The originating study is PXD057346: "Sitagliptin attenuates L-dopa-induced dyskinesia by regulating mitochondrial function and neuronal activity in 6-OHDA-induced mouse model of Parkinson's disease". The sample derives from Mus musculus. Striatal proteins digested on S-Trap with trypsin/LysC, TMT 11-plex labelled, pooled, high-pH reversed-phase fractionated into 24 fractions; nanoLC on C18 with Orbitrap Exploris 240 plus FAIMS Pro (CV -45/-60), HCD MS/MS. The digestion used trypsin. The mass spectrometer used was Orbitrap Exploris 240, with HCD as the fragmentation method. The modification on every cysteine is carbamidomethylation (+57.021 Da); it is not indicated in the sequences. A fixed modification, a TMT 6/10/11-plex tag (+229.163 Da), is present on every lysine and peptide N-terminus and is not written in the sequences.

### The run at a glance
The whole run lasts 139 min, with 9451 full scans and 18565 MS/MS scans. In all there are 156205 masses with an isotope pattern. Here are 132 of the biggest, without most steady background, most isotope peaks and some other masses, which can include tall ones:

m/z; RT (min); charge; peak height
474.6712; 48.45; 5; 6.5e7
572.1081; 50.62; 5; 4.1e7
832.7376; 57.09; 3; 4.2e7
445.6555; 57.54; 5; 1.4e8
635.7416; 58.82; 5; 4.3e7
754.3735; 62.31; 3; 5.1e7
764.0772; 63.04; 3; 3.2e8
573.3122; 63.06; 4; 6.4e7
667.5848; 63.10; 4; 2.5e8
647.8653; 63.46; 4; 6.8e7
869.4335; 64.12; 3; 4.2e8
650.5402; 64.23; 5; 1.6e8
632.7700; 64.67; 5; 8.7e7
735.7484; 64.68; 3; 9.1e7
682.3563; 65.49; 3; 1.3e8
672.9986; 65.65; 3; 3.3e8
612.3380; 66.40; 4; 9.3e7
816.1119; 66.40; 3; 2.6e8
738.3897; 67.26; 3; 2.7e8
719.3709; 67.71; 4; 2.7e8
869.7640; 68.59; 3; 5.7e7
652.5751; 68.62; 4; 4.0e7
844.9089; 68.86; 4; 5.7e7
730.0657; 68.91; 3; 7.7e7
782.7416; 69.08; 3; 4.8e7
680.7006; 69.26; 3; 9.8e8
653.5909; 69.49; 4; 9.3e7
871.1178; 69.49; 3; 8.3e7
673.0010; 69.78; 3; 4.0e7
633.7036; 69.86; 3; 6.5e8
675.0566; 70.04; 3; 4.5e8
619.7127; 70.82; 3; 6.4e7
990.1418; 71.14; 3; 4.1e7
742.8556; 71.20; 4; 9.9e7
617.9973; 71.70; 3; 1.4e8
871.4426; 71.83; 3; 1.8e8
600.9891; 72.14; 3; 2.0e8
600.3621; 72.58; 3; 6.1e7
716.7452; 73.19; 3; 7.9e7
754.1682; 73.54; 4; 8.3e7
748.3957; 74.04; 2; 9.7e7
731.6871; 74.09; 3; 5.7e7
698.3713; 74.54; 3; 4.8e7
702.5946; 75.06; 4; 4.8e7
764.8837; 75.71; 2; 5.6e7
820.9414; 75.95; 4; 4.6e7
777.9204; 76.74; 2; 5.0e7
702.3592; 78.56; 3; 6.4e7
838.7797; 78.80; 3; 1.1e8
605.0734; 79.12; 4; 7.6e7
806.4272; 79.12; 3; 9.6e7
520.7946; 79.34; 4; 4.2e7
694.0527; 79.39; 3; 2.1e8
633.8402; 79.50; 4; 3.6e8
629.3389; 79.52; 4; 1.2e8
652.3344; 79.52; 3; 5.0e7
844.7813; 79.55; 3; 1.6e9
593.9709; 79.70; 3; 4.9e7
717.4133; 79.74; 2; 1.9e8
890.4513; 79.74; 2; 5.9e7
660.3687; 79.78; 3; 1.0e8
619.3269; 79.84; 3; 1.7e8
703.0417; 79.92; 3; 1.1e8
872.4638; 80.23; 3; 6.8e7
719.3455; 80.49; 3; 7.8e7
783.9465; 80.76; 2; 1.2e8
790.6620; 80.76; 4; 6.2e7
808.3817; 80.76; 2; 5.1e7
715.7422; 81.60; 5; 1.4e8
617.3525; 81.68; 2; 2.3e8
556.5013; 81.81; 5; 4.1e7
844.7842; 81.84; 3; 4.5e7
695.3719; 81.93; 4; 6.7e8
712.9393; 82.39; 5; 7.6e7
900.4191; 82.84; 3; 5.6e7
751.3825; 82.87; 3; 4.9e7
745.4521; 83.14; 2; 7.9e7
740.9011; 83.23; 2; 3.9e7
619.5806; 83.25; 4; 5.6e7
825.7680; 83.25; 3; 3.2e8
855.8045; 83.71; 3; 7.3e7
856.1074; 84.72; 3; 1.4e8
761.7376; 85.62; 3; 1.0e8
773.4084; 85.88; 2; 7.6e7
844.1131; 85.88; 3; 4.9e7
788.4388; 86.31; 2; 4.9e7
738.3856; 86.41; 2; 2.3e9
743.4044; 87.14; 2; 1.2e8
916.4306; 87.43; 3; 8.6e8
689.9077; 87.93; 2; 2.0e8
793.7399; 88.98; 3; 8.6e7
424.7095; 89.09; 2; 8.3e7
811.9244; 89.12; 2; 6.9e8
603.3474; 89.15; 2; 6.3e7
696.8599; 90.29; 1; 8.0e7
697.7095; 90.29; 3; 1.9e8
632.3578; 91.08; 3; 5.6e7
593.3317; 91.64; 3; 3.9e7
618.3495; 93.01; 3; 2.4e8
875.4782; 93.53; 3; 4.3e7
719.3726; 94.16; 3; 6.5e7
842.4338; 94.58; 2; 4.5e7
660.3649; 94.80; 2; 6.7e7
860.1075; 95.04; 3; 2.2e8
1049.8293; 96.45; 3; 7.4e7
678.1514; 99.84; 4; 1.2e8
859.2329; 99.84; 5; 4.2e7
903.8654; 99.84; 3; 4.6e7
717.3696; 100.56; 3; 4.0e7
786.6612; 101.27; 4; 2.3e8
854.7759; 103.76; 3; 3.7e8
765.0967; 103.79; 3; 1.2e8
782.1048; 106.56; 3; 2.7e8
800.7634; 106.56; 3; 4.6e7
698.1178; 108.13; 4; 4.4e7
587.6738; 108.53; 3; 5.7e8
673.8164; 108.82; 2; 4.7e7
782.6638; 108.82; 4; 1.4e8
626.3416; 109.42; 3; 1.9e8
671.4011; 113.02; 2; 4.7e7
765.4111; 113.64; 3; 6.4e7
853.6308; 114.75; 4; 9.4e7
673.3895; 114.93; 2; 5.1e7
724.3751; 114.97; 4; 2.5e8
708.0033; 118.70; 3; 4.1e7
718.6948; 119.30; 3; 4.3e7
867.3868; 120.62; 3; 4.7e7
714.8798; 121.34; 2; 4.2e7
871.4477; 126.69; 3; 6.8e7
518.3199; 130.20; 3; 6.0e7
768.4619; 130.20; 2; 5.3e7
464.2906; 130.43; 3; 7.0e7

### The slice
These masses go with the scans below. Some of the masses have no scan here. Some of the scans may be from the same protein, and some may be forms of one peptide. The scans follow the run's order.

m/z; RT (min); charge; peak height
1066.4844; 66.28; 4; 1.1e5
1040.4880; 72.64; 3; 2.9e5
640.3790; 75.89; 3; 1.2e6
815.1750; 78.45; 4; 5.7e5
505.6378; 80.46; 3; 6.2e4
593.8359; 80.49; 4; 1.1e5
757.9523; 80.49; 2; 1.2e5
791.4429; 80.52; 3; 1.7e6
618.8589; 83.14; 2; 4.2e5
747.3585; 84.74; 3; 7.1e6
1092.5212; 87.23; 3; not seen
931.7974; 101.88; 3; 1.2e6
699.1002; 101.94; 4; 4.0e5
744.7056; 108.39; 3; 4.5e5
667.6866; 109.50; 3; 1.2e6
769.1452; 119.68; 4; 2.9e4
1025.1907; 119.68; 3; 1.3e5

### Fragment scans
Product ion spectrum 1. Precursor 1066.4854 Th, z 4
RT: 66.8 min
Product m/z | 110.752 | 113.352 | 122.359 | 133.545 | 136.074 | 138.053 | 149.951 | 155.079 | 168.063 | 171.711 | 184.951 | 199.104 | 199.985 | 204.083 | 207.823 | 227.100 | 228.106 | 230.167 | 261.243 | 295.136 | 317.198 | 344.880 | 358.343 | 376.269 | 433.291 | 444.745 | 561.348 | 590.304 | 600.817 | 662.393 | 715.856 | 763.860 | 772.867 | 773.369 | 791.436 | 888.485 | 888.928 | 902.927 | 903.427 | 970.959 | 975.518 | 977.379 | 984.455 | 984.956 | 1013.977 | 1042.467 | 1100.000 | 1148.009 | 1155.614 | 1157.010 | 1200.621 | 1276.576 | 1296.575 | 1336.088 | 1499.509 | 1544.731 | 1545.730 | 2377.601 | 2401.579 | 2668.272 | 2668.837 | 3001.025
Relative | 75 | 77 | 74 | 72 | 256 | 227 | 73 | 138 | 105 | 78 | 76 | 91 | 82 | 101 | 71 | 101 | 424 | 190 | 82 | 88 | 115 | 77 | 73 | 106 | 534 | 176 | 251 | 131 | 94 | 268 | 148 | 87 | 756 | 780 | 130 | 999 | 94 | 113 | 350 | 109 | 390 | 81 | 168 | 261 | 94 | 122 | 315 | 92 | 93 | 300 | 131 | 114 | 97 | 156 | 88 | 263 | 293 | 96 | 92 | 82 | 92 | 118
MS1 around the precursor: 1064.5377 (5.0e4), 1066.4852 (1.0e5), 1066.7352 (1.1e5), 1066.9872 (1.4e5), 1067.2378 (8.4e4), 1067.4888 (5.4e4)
Suggested sequence: SWSPTGERLGEDPYYTEN[+0.9840]GGGQGYSSGPGASPETQGK (confidence 0.40) / something else (confidence 0.60)
Assignments: 136.074 [immonium Y], 155.079 [int(GP)], 199.104 [int(PT)], 227.100 [int(PE)], 230.167 [tag ion], 317.198 [b1], 376.269 [y1], 433.291 [y2], 444.745 [y6 2+], 561.348 [y3], 590.304 [b3], 600.817 [y10 2+], 662.393 [y4], 763.860 [b12-H2O 2+], 772.867 [b12 2+], 773.369 [b12 2+ M+1], 791.436 [y5], 888.485 [y6], 902.927 [b14 2+], 975.518 [y7], 984.455 [b15 2+], 984.956 [b15 2+ M+1], 1148.009 [b18-H2O 2+], 1157.010 [b18 2+], 1200.621 [y10], 1544.731 [b12], 1545.730 [b12 M+1]

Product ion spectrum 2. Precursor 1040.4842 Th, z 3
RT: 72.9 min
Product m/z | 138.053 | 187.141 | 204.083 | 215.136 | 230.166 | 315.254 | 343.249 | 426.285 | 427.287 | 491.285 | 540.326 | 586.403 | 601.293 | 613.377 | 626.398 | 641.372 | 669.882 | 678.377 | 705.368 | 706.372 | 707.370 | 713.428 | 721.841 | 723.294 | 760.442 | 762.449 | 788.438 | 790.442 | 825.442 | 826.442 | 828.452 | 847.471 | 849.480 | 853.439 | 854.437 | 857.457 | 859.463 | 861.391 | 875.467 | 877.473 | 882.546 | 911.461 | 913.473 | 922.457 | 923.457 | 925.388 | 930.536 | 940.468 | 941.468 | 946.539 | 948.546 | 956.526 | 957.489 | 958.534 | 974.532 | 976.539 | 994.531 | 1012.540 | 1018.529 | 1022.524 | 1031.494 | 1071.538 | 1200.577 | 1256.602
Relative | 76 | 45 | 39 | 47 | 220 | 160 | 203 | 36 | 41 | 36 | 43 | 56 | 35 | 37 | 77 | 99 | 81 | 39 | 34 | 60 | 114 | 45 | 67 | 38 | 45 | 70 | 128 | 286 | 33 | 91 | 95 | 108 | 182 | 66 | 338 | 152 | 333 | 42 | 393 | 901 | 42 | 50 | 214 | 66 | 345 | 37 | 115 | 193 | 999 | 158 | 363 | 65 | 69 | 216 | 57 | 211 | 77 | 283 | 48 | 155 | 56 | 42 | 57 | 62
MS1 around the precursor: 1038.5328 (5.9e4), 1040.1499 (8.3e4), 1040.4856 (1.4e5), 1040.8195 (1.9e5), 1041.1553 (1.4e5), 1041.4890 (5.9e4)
Suggested sequence: LPSVSDENENQLAGDGPAGLTTSEGAM[+15.9949]GR with an M+1 precursor (confidence 0.90)
Assignments: 230.166 [tag ion], 315.254 [a1], 343.249 [b1], 626.398 [b4], 713.428 [b5], 723.294 [y7], 828.452 [b6], 861.391 [y9-CH4SO], 925.388 [y9], 957.489 [b7], 1031.494 [y11-CH4SO], 1071.538 [b8], 1200.577 [b9], 1256.602 [y14-CH4SO]

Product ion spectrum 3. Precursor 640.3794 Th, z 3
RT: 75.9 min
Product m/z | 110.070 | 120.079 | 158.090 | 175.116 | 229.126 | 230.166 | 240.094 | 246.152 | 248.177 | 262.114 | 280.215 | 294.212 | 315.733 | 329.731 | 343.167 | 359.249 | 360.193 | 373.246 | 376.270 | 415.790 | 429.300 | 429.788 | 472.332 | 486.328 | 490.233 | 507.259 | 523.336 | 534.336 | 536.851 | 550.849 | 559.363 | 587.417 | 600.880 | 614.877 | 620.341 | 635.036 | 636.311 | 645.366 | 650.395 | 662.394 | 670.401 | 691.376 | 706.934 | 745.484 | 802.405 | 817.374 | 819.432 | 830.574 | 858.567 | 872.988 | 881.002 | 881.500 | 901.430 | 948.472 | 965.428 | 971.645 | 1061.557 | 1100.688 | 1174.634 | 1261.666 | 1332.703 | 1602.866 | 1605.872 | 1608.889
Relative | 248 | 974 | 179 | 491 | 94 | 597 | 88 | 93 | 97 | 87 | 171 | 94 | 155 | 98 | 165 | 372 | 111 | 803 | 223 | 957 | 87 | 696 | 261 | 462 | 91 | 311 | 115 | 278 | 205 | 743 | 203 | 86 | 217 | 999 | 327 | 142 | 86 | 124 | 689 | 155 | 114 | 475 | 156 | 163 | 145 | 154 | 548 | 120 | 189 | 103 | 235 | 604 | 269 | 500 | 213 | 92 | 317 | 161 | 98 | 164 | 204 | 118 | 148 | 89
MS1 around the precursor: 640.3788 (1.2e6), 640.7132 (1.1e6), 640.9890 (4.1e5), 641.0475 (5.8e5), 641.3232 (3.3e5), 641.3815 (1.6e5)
Suggested sequence: KASLLEQALFNAR (confidence 0.99)
Assignments: 120.079 [immonium F], 158.090 [y1-NH3], 175.116 [y1], 229.126 [y2-NH3], 230.166 [tag ion], 246.152 [y2], 262.114 [int(FN)], 294.212 [b1 2+], 329.731 [b2 2+], 343.167 [y3-NH3], 360.193 [y3], 373.246 [b3 2+], 429.788 [b4 2+], 486.328 [b5 2+], 490.233 [y4-NH3], 507.259 [y4], 550.849 [b6 2+], 587.417 [b1], 614.877 [b7 2+], 620.341 [y5], 650.395 [b8 2+], 691.376 [y6], 706.934 [b9 2+], 745.484 [b3], 802.405 [y7-NH3], 819.432 [y7], 830.574 [a4], 858.567 [b4], 948.472 [y8], 971.645 [b5], 1061.557 [y9], 1100.688 [b6], 1174.634 [y10], 1261.666 [y11], 1332.703 [y12]

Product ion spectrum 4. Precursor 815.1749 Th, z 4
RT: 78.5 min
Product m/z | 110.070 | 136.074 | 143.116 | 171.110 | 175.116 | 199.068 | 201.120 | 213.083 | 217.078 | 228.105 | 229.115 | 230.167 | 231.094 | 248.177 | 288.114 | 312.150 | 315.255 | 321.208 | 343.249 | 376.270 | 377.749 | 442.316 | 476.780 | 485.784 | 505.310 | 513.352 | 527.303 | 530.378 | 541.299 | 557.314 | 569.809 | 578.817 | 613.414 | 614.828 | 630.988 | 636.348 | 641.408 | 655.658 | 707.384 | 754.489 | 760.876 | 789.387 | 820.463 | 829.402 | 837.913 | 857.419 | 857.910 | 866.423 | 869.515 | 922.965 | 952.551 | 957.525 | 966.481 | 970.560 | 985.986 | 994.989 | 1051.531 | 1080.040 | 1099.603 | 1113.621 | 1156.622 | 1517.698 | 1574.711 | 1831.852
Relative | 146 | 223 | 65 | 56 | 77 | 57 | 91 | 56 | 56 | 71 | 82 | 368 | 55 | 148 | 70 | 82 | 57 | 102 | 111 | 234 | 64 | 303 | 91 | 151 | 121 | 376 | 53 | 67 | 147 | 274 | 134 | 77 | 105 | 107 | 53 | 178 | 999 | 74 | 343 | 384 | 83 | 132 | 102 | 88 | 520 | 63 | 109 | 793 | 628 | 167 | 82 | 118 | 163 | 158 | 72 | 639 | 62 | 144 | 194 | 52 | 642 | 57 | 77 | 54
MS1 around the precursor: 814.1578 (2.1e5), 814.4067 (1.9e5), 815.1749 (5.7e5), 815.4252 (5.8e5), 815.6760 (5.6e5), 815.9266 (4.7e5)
Suggested sequence: LVAQLDTEGIGSLGPGYEDRHIAMEK (confidence 0.99)
Assignments: 110.070 [immonium H], 136.074 [immonium Y], 143.116 [int(VA-CO)], 171.110 [int(VA)], 199.068 [int(DT-H2O)], 201.120 [int(SL)], 213.083 [int(TE-H2O)], 217.078 [int(DT)], 229.115 [int(LD)], 230.167 [tag ion], 231.094 [int(TE)], 288.114 [int(TEG)], 315.255 [a1], 343.249 [b1], 376.270 [y1], 442.316 [b2], 505.310 [y2], 513.352 [b3], 557.314 [y7 2+], 613.414 [a4], 614.828 [y8 2+], 636.348 [y3], 641.408 [b4], 707.384 [y4], 754.489 [b5], 760.876 [y10 2+], 789.387 [y11 2+], 820.463 [y5], 829.402 [y12-NH3 2+], 837.913 [y12 2+], 857.419 [y13-H2O 2+], 857.910 [y13-NH3 2+], 866.423 [y13 2+], 869.515 [b6], 922.965 [y14 2+], 952.551 [b7-H2O], 957.525 [y6], 966.481 [y15 2+], 970.560 [b7], 985.986 [y16-H2O 2+], 994.989 [y16 2+], 1051.531 [y17 2+], 1080.040 [y18 2+], 1099.603 [b8], 1113.621 [y7], 1156.622 [b9]

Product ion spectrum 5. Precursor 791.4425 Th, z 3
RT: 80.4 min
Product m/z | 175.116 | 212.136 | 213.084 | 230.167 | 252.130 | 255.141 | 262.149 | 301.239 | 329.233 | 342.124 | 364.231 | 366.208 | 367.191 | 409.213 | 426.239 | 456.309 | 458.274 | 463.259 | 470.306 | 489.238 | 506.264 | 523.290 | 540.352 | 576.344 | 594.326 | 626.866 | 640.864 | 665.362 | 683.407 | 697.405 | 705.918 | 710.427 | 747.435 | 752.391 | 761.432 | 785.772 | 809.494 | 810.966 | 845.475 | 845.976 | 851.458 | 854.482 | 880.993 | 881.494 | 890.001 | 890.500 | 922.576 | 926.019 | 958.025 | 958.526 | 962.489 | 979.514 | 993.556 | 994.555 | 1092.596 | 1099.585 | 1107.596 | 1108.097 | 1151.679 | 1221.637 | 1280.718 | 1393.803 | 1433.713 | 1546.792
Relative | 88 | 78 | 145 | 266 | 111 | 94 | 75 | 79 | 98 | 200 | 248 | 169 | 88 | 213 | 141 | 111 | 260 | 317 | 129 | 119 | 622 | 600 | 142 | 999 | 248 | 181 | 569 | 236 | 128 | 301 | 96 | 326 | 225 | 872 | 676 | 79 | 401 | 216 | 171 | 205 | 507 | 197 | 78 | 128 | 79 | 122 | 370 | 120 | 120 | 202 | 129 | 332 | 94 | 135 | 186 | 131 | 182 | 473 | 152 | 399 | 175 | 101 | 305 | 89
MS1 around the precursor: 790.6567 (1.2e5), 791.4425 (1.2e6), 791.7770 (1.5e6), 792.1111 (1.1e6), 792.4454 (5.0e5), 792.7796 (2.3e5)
Suggested sequence: VELRVLPDELQVSAAPPGPR (confidence 0.99)
Assignments: 175.116 [y1], 213.084 [int(PD)], 230.167 [tag ion], 252.130 [int(PPG)], 255.141 [y2-NH3], 262.149 [y5 2+], 301.239 [a1], 329.233 [b1], 342.124 [int(PDE)], 364.231 [b4 2+], 409.213 [y4-NH3], 426.239 [y4], 458.274 [b2], 470.306 [b6 2+], 506.264 [y5-NH3], 523.290 [y5], 576.344 [b8 2+], 594.326 [y6], 640.864 [b9 2+], 665.362 [y7], 697.405 [b10 2+], 710.427 [b4-NH3], 752.391 [y8], 761.432 [b11 2+], 785.772 [prec-NH3 3+], 809.494 [b5-NH3], 810.966 [b12 2+], 845.475 [b13-H2O 2+], 845.976 [b13-NH3 2+], 851.458 [y9], 854.482 [b13 2+], 880.993 [b14-H2O 2+], 881.494 [b14-NH3 2+], 890.001 [b14 2+], 890.500 [b14 2+ M+1], 922.576 [b6-NH3], 958.025 [y18 2+], 958.526 [y18 2+ M+1], 962.489 [y10-NH3], 979.514 [y10], 1092.596 [y11], 1151.679 [b8], 1221.637 [y12], 1280.718 [b9], 1393.803 [b10], 1433.713 [y14], 1546.792 [y15]

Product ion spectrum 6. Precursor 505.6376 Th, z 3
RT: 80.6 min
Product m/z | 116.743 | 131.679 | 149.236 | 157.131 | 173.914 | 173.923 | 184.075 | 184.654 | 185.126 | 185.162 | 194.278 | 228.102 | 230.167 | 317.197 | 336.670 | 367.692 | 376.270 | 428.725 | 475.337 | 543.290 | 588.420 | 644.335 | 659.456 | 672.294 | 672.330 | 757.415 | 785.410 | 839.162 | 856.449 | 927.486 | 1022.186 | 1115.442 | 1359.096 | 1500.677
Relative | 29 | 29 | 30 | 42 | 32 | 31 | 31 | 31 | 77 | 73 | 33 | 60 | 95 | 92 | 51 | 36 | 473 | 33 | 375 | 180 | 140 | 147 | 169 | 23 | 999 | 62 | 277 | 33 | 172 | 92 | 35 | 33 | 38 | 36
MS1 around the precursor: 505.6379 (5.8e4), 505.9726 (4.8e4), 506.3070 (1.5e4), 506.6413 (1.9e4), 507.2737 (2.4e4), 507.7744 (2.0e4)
Suggested sequence: SPEELAALVK (confidence 0.99)
Assignments: 157.131 [int(LA-CO)], 185.126 [int(LA)], 230.167 [tag ion], 317.197 [b1], 376.270 [y1], 475.337 [y2], 543.290 [b3], 588.420 [y3], 644.335 [a4], 659.456 [y4], 672.330 [b4], 757.415 [a5], 785.410 [b5], 856.449 [b6], 927.486 [b7]

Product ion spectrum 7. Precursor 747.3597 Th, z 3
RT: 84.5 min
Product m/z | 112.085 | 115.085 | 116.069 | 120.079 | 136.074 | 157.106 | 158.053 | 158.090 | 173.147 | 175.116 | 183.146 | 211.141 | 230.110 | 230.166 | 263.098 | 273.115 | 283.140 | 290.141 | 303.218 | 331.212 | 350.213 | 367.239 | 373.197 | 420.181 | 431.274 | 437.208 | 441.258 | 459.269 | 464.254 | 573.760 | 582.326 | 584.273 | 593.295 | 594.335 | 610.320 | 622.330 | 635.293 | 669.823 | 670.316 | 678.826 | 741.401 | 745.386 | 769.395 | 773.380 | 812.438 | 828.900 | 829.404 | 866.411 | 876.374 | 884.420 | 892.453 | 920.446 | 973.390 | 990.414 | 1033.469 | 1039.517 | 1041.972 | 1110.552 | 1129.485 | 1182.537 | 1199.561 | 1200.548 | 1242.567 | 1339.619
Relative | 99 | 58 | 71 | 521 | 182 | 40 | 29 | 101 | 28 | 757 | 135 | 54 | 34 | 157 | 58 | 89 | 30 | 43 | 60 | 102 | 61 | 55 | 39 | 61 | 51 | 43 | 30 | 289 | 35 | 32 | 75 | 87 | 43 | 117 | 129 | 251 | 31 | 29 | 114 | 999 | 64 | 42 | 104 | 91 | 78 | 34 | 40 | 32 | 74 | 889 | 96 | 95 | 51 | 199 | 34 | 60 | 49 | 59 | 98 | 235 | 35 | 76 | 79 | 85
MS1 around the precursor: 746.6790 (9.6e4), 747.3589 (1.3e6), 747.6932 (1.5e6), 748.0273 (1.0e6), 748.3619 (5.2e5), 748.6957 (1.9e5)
Suggested sequence: TQYFDPLRNEYFFDR (confidence 0.99)
Assignments: 112.085 [immonium R-NH3], 120.079 [immonium F], 136.074 [immonium Y], 157.106 [y1-H2O], 158.090 [y1-NH3], 175.116 [y1], 183.146 [int(PL-CO)], 211.141 [int(PL)], 230.166 [tag ion], 263.098 [int(FD)], 273.115 [y2-NH3], 290.141 [y2], 303.218 [a1], 331.212 [b1], 367.239 [int(PLR)], 420.181 [y3-NH3], 431.274 [a2], 437.208 [y3], 441.258 [b2-H2O], 459.269 [b2], 573.760 [y8 2+], 584.273 [y4], 594.335 [a3], 610.320 [int(PLRNE)], 622.330 [b3], 669.823 [y10-H2O 2+], 670.316 [y10-NH3 2+], 678.826 [y10 2+], 741.401 [a4], 769.395 [b4], 773.380 [int(PLRNEY)], 828.900 [b11 2+], 829.404 [b11 2+ M+1], 866.411 [b5-H2O], 876.374 [y6], 884.420 [b5], 973.390 [y7-NH3], 990.414 [y7], 1033.469 [b14 2+], 1129.485 [y8-NH3], 1242.567 [y9-NH3], 1339.619 [y10-NH3]

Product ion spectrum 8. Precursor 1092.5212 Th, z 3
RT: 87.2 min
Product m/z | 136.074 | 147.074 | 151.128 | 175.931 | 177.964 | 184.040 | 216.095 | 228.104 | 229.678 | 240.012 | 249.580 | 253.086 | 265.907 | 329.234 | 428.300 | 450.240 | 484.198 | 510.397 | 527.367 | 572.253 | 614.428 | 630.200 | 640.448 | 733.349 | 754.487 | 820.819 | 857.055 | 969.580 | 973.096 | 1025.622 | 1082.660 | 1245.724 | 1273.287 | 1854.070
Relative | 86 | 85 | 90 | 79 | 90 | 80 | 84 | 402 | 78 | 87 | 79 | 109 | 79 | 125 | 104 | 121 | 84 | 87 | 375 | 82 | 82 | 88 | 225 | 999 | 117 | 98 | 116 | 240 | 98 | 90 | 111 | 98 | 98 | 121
Suggested sequence: VVVLNTNLYYSNNEQTAGM[+15.9949]ADPGEQFR (confidence 0.90)
Assignments: 136.074 [immonium Y], 216.095 [int(NT)], 329.234 [b1], 428.300 [b2], 450.240 [y3], 527.367 [b3], 640.448 [b4], 733.349 [y6], 754.487 [b5], 969.580 [b7], 1082.660 [b8], 1245.724 [b9]

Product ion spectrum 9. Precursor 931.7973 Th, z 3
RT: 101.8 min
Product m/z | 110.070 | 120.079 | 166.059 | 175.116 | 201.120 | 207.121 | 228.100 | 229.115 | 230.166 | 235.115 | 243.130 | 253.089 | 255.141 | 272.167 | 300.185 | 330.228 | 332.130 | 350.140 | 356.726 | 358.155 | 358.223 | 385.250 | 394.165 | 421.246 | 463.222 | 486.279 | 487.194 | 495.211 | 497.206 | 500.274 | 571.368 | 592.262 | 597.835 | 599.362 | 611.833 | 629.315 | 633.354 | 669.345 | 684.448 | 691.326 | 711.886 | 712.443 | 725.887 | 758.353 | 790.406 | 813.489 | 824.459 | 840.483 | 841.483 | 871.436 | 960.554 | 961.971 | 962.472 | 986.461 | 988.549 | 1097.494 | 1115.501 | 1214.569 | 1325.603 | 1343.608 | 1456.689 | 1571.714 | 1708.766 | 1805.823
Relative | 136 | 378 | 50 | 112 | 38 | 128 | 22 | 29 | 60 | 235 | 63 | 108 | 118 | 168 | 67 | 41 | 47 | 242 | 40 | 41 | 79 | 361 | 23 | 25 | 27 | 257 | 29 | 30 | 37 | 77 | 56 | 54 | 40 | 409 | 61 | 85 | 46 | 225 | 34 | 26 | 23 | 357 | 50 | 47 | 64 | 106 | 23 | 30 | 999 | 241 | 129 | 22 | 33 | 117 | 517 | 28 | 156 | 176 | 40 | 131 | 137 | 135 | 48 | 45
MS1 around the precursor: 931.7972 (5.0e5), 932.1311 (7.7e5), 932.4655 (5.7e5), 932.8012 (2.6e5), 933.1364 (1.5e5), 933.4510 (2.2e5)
Suggested sequence: QQLLEFPHDLEVEDLEEDIPR (confidence 0.99)
Assignments: 110.070 [immonium H], 120.079 [immonium F], 175.116 [y1], 201.120 [int(DL-CO)], 207.121 [int(PH-CO)], 229.115 [int(DL)], 230.166 [tag ion], 235.115 [int(PH)], 243.130 [int(LE)], 253.089 [int(HD)], 255.141 [y2-NH3], 272.167 [y2], 330.228 [a1], 350.140 [int(PHD)], 358.155 [int(DLE)], 358.223 [b1], 385.250 [y3], 463.222 [int(PHDL)], 486.279 [b2], 487.194 [int(EDLE)], 495.211 [int(HDLE)], 497.206 [int(FPHD)], 500.274 [y4], 571.368 [a3], 592.262 [int(PHDLE)], 599.362 [b3], 611.833 [b8 2+], 629.315 [y5], 669.345 [b9 2+], 684.448 [a4], 691.326 [int(PHDLEV)], 712.443 [b4], 725.887 [b10 2+], 758.353 [y6], 790.406 [b11 2+], 813.489 [a5], 824.459 [b5-NH3], 841.483 [b5], 871.436 [y7], 960.554 [a6], 961.971 [b14 2+], 962.472 [b14 2+ M+1], 986.461 [y8], 988.549 [b6], 1097.494 [y9-H2O], 1115.501 [y9], 1214.569 [y10], 1325.603 [y11-H2O], 1343.608 [y11], 1456.689 [y12], 1571.714 [y13], 1708.766 [y14], 1805.823 [y15]

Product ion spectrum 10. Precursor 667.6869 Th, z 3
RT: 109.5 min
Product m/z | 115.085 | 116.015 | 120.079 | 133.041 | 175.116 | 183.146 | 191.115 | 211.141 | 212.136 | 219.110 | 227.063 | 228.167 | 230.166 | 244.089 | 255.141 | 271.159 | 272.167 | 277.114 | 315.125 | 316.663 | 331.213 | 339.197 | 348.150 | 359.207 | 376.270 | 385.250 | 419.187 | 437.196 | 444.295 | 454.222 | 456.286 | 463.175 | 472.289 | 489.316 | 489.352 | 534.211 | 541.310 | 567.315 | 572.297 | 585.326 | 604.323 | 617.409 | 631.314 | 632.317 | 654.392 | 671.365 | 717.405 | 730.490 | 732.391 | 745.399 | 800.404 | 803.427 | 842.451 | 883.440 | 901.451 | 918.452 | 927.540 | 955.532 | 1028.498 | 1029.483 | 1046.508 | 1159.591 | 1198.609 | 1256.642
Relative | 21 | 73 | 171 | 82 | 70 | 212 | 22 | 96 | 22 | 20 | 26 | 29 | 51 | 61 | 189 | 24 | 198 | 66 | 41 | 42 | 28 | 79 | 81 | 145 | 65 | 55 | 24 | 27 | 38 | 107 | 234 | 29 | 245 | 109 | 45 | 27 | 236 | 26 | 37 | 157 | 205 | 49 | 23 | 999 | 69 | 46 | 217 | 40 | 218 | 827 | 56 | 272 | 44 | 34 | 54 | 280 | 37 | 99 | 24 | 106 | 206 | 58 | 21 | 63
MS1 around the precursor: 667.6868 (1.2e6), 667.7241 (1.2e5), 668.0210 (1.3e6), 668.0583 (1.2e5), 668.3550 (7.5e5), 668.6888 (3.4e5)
Suggested sequence: ELCLPLQDAFEALPR (confidence 0.99)
Assignments: 120.079 [immonium F], 133.041 [immonium C(cam)], 175.116 [y1], 183.146 [int(LP-CO)], 191.115 [int(AF-CO)], 211.141 [int(LP)], 219.110 [int(AF)], 230.166 [tag ion], 244.089 [int(QD)], 255.141 [y2-NH3], 272.167 [y2], 277.114 [int(FE)], 315.125 [int(QDA)], 331.213 [a1], 339.197 [int(PLQ)], 348.150 [int(AFE)], 359.207 [b1], 385.250 [y3], 419.187 [int(AFEA)], 444.295 [a2], 454.222 [int(PLQD)], 456.286 [y4], 463.175 [int(DAFE)], 472.289 [b2], 567.315 [y5-H2O], 585.326 [y5], 604.323 [a3], 632.317 [b3], 717.405 [a4], 732.391 [y6], 745.399 [b4], 803.427 [y7], 842.451 [b5], 918.452 [y8], 927.540 [a6], 955.532 [b6], 1028.498 [y9-H2O], 1029.483 [y9-NH3], 1046.508 [y9], 1159.591 [y10], 1198.609 [b8], 1256.642 [y11]
Probably co-isolated: NPMVETLGTVLQLK (3+), giving 376.270 [y1], 489.352 [y2], 572.297 [b3], 617.409 [y3], 671.365 [b4], 730.490 [y4], 800.404 [b5], 901.451 [b6]

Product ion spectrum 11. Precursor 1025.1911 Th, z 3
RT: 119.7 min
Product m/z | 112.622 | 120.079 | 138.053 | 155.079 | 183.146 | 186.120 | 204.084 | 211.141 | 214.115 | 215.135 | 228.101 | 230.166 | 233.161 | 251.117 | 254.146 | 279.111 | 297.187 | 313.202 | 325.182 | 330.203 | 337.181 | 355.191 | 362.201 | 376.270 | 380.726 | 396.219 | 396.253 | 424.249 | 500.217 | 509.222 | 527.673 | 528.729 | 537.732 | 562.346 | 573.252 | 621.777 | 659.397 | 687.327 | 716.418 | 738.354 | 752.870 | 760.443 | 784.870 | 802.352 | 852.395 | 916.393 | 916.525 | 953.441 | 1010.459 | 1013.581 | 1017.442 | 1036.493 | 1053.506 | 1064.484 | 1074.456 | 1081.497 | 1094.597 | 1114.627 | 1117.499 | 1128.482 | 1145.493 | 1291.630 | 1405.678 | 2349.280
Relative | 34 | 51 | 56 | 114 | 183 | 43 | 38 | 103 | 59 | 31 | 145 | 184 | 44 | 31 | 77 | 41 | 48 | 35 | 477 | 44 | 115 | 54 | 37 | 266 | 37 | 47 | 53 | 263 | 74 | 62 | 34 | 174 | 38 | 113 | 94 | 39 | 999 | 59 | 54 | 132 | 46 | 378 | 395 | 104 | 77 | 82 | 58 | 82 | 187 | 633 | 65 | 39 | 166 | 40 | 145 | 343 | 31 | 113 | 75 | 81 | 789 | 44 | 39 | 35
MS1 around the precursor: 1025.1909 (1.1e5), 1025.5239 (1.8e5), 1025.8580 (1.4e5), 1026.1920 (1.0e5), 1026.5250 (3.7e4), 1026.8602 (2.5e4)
Suggested sequence: M[+15.9949]FYDNTGAPINVMFLTPGVTPWK (confidence 0.99)
Assignments: 120.079 [immonium F], 155.079 [int(PG)], 183.146 [int(PI-CO)], 186.120 [int(NV-CO)], 211.141 [int(PI)], 214.115 [int(NV)], 215.135 [int(LT)], 230.166 [tag ion], 251.117 [int(MF-CO)], 254.146 [int(PGV)], 279.111 [int(MF)], 325.182 [int(PIN)], 330.203 [y3 2+], 355.191 [int(TPGV)], 362.201 [int(FLT)], 376.270 [y1], 380.726 [y4 2+], 396.219 [int(APIN)], 424.249 [int(PINV)], 562.346 [y2], 659.397 [y3], 687.327 [b3], 738.354 [b4-CH4SO], 760.443 [y4], 802.352 [b4], 852.395 [b5-CH4SO], 916.393 [b5], 916.525 [y6], 953.441 [b6-CH4SO], 1010.459 [b7-CH4SO], 1013.581 [y7], 1017.442 [b6], 1074.456 [b7], 1081.497 [b8-CH4SO], 1114.627 [y8], 1117.499 [a8], 1145.493 [b8], 1291.630 [b10-CH4SO], 1405.678 [b11-CH4SO]

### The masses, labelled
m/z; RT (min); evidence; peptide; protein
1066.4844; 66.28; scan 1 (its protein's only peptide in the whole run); SWSPTGERLGEDPYYTEN[+0.9840]GGGQGYSSGPGASPETQGK (only a guess); Cd34, if the peptide is right (rests on one peptide)
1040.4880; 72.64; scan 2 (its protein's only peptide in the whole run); LPSVSDENENQLAGDGPAGLTTSEGAM[+15.9949]GR with an M+1 precursor; Cnst (rests on one peptide)
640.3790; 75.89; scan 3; KASLLEQALFNAR; Macf1
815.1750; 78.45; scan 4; LVAQLDTEGIGSLGPGYEDRHIAMEK; Igsf8
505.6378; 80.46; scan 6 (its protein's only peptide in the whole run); SPEELAALVK; Rabggta (rests on one peptide)
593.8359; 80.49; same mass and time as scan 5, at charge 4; VELRVLPDELQVSAAPPGPR; Igsf8
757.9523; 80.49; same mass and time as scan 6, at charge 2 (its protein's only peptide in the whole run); SPEELAALVK; Rabggta (rests on one peptide)
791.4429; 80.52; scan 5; VELRVLPDELQVSAAPPGPR; Igsf8
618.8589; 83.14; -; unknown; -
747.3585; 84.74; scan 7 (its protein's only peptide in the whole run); TQYFDPLRNEYFFDR; Kcna4 (rests on one peptide)
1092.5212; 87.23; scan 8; VVVLNTNLYYSNNEQTAGM[+15.9949]ADPGEQFR; Smpdl3b
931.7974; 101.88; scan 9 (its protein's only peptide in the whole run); QQLLEFPHDLEVEDLEEDIPR; Dpf1 (rests on one peptide)
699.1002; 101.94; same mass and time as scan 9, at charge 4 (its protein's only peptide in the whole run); QQLLEFPHDLEVEDLEEDIPR; Dpf1 (rests on one peptide)
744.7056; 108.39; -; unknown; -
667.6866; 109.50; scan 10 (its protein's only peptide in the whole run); ELCLPLQDAFEALPR; Cnst (rests on one peptide)
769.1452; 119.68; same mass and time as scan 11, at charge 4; M[+15.9949]FYDNTGAPINVMFLTPGVTPWK; Smpdl3b
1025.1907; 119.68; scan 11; M[+15.9949]FYDNTGAPINVMFLTPGVTPWK; Smpdl3b

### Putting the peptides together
- Scans 2 and 10: 2 peptides of Consortin (Cnst, Q8CBC4). These scans cover residues 32-60 and 444-458 of its 711 residues.
- Scans 4 and 5: 2 peptides of Immunoglobulin superfamily member 8 (Igsf8, Q8R366). These scans cover residues 142-161 and 356-381 of its 611 residues.
- Scans 8 and 11: 2 peptides of Acid sphingomyelinase-like phosphodiesterase 3b (Smpdl3b, P58242). These scans cover residues 189-215 and 285-307 of its 456 residues.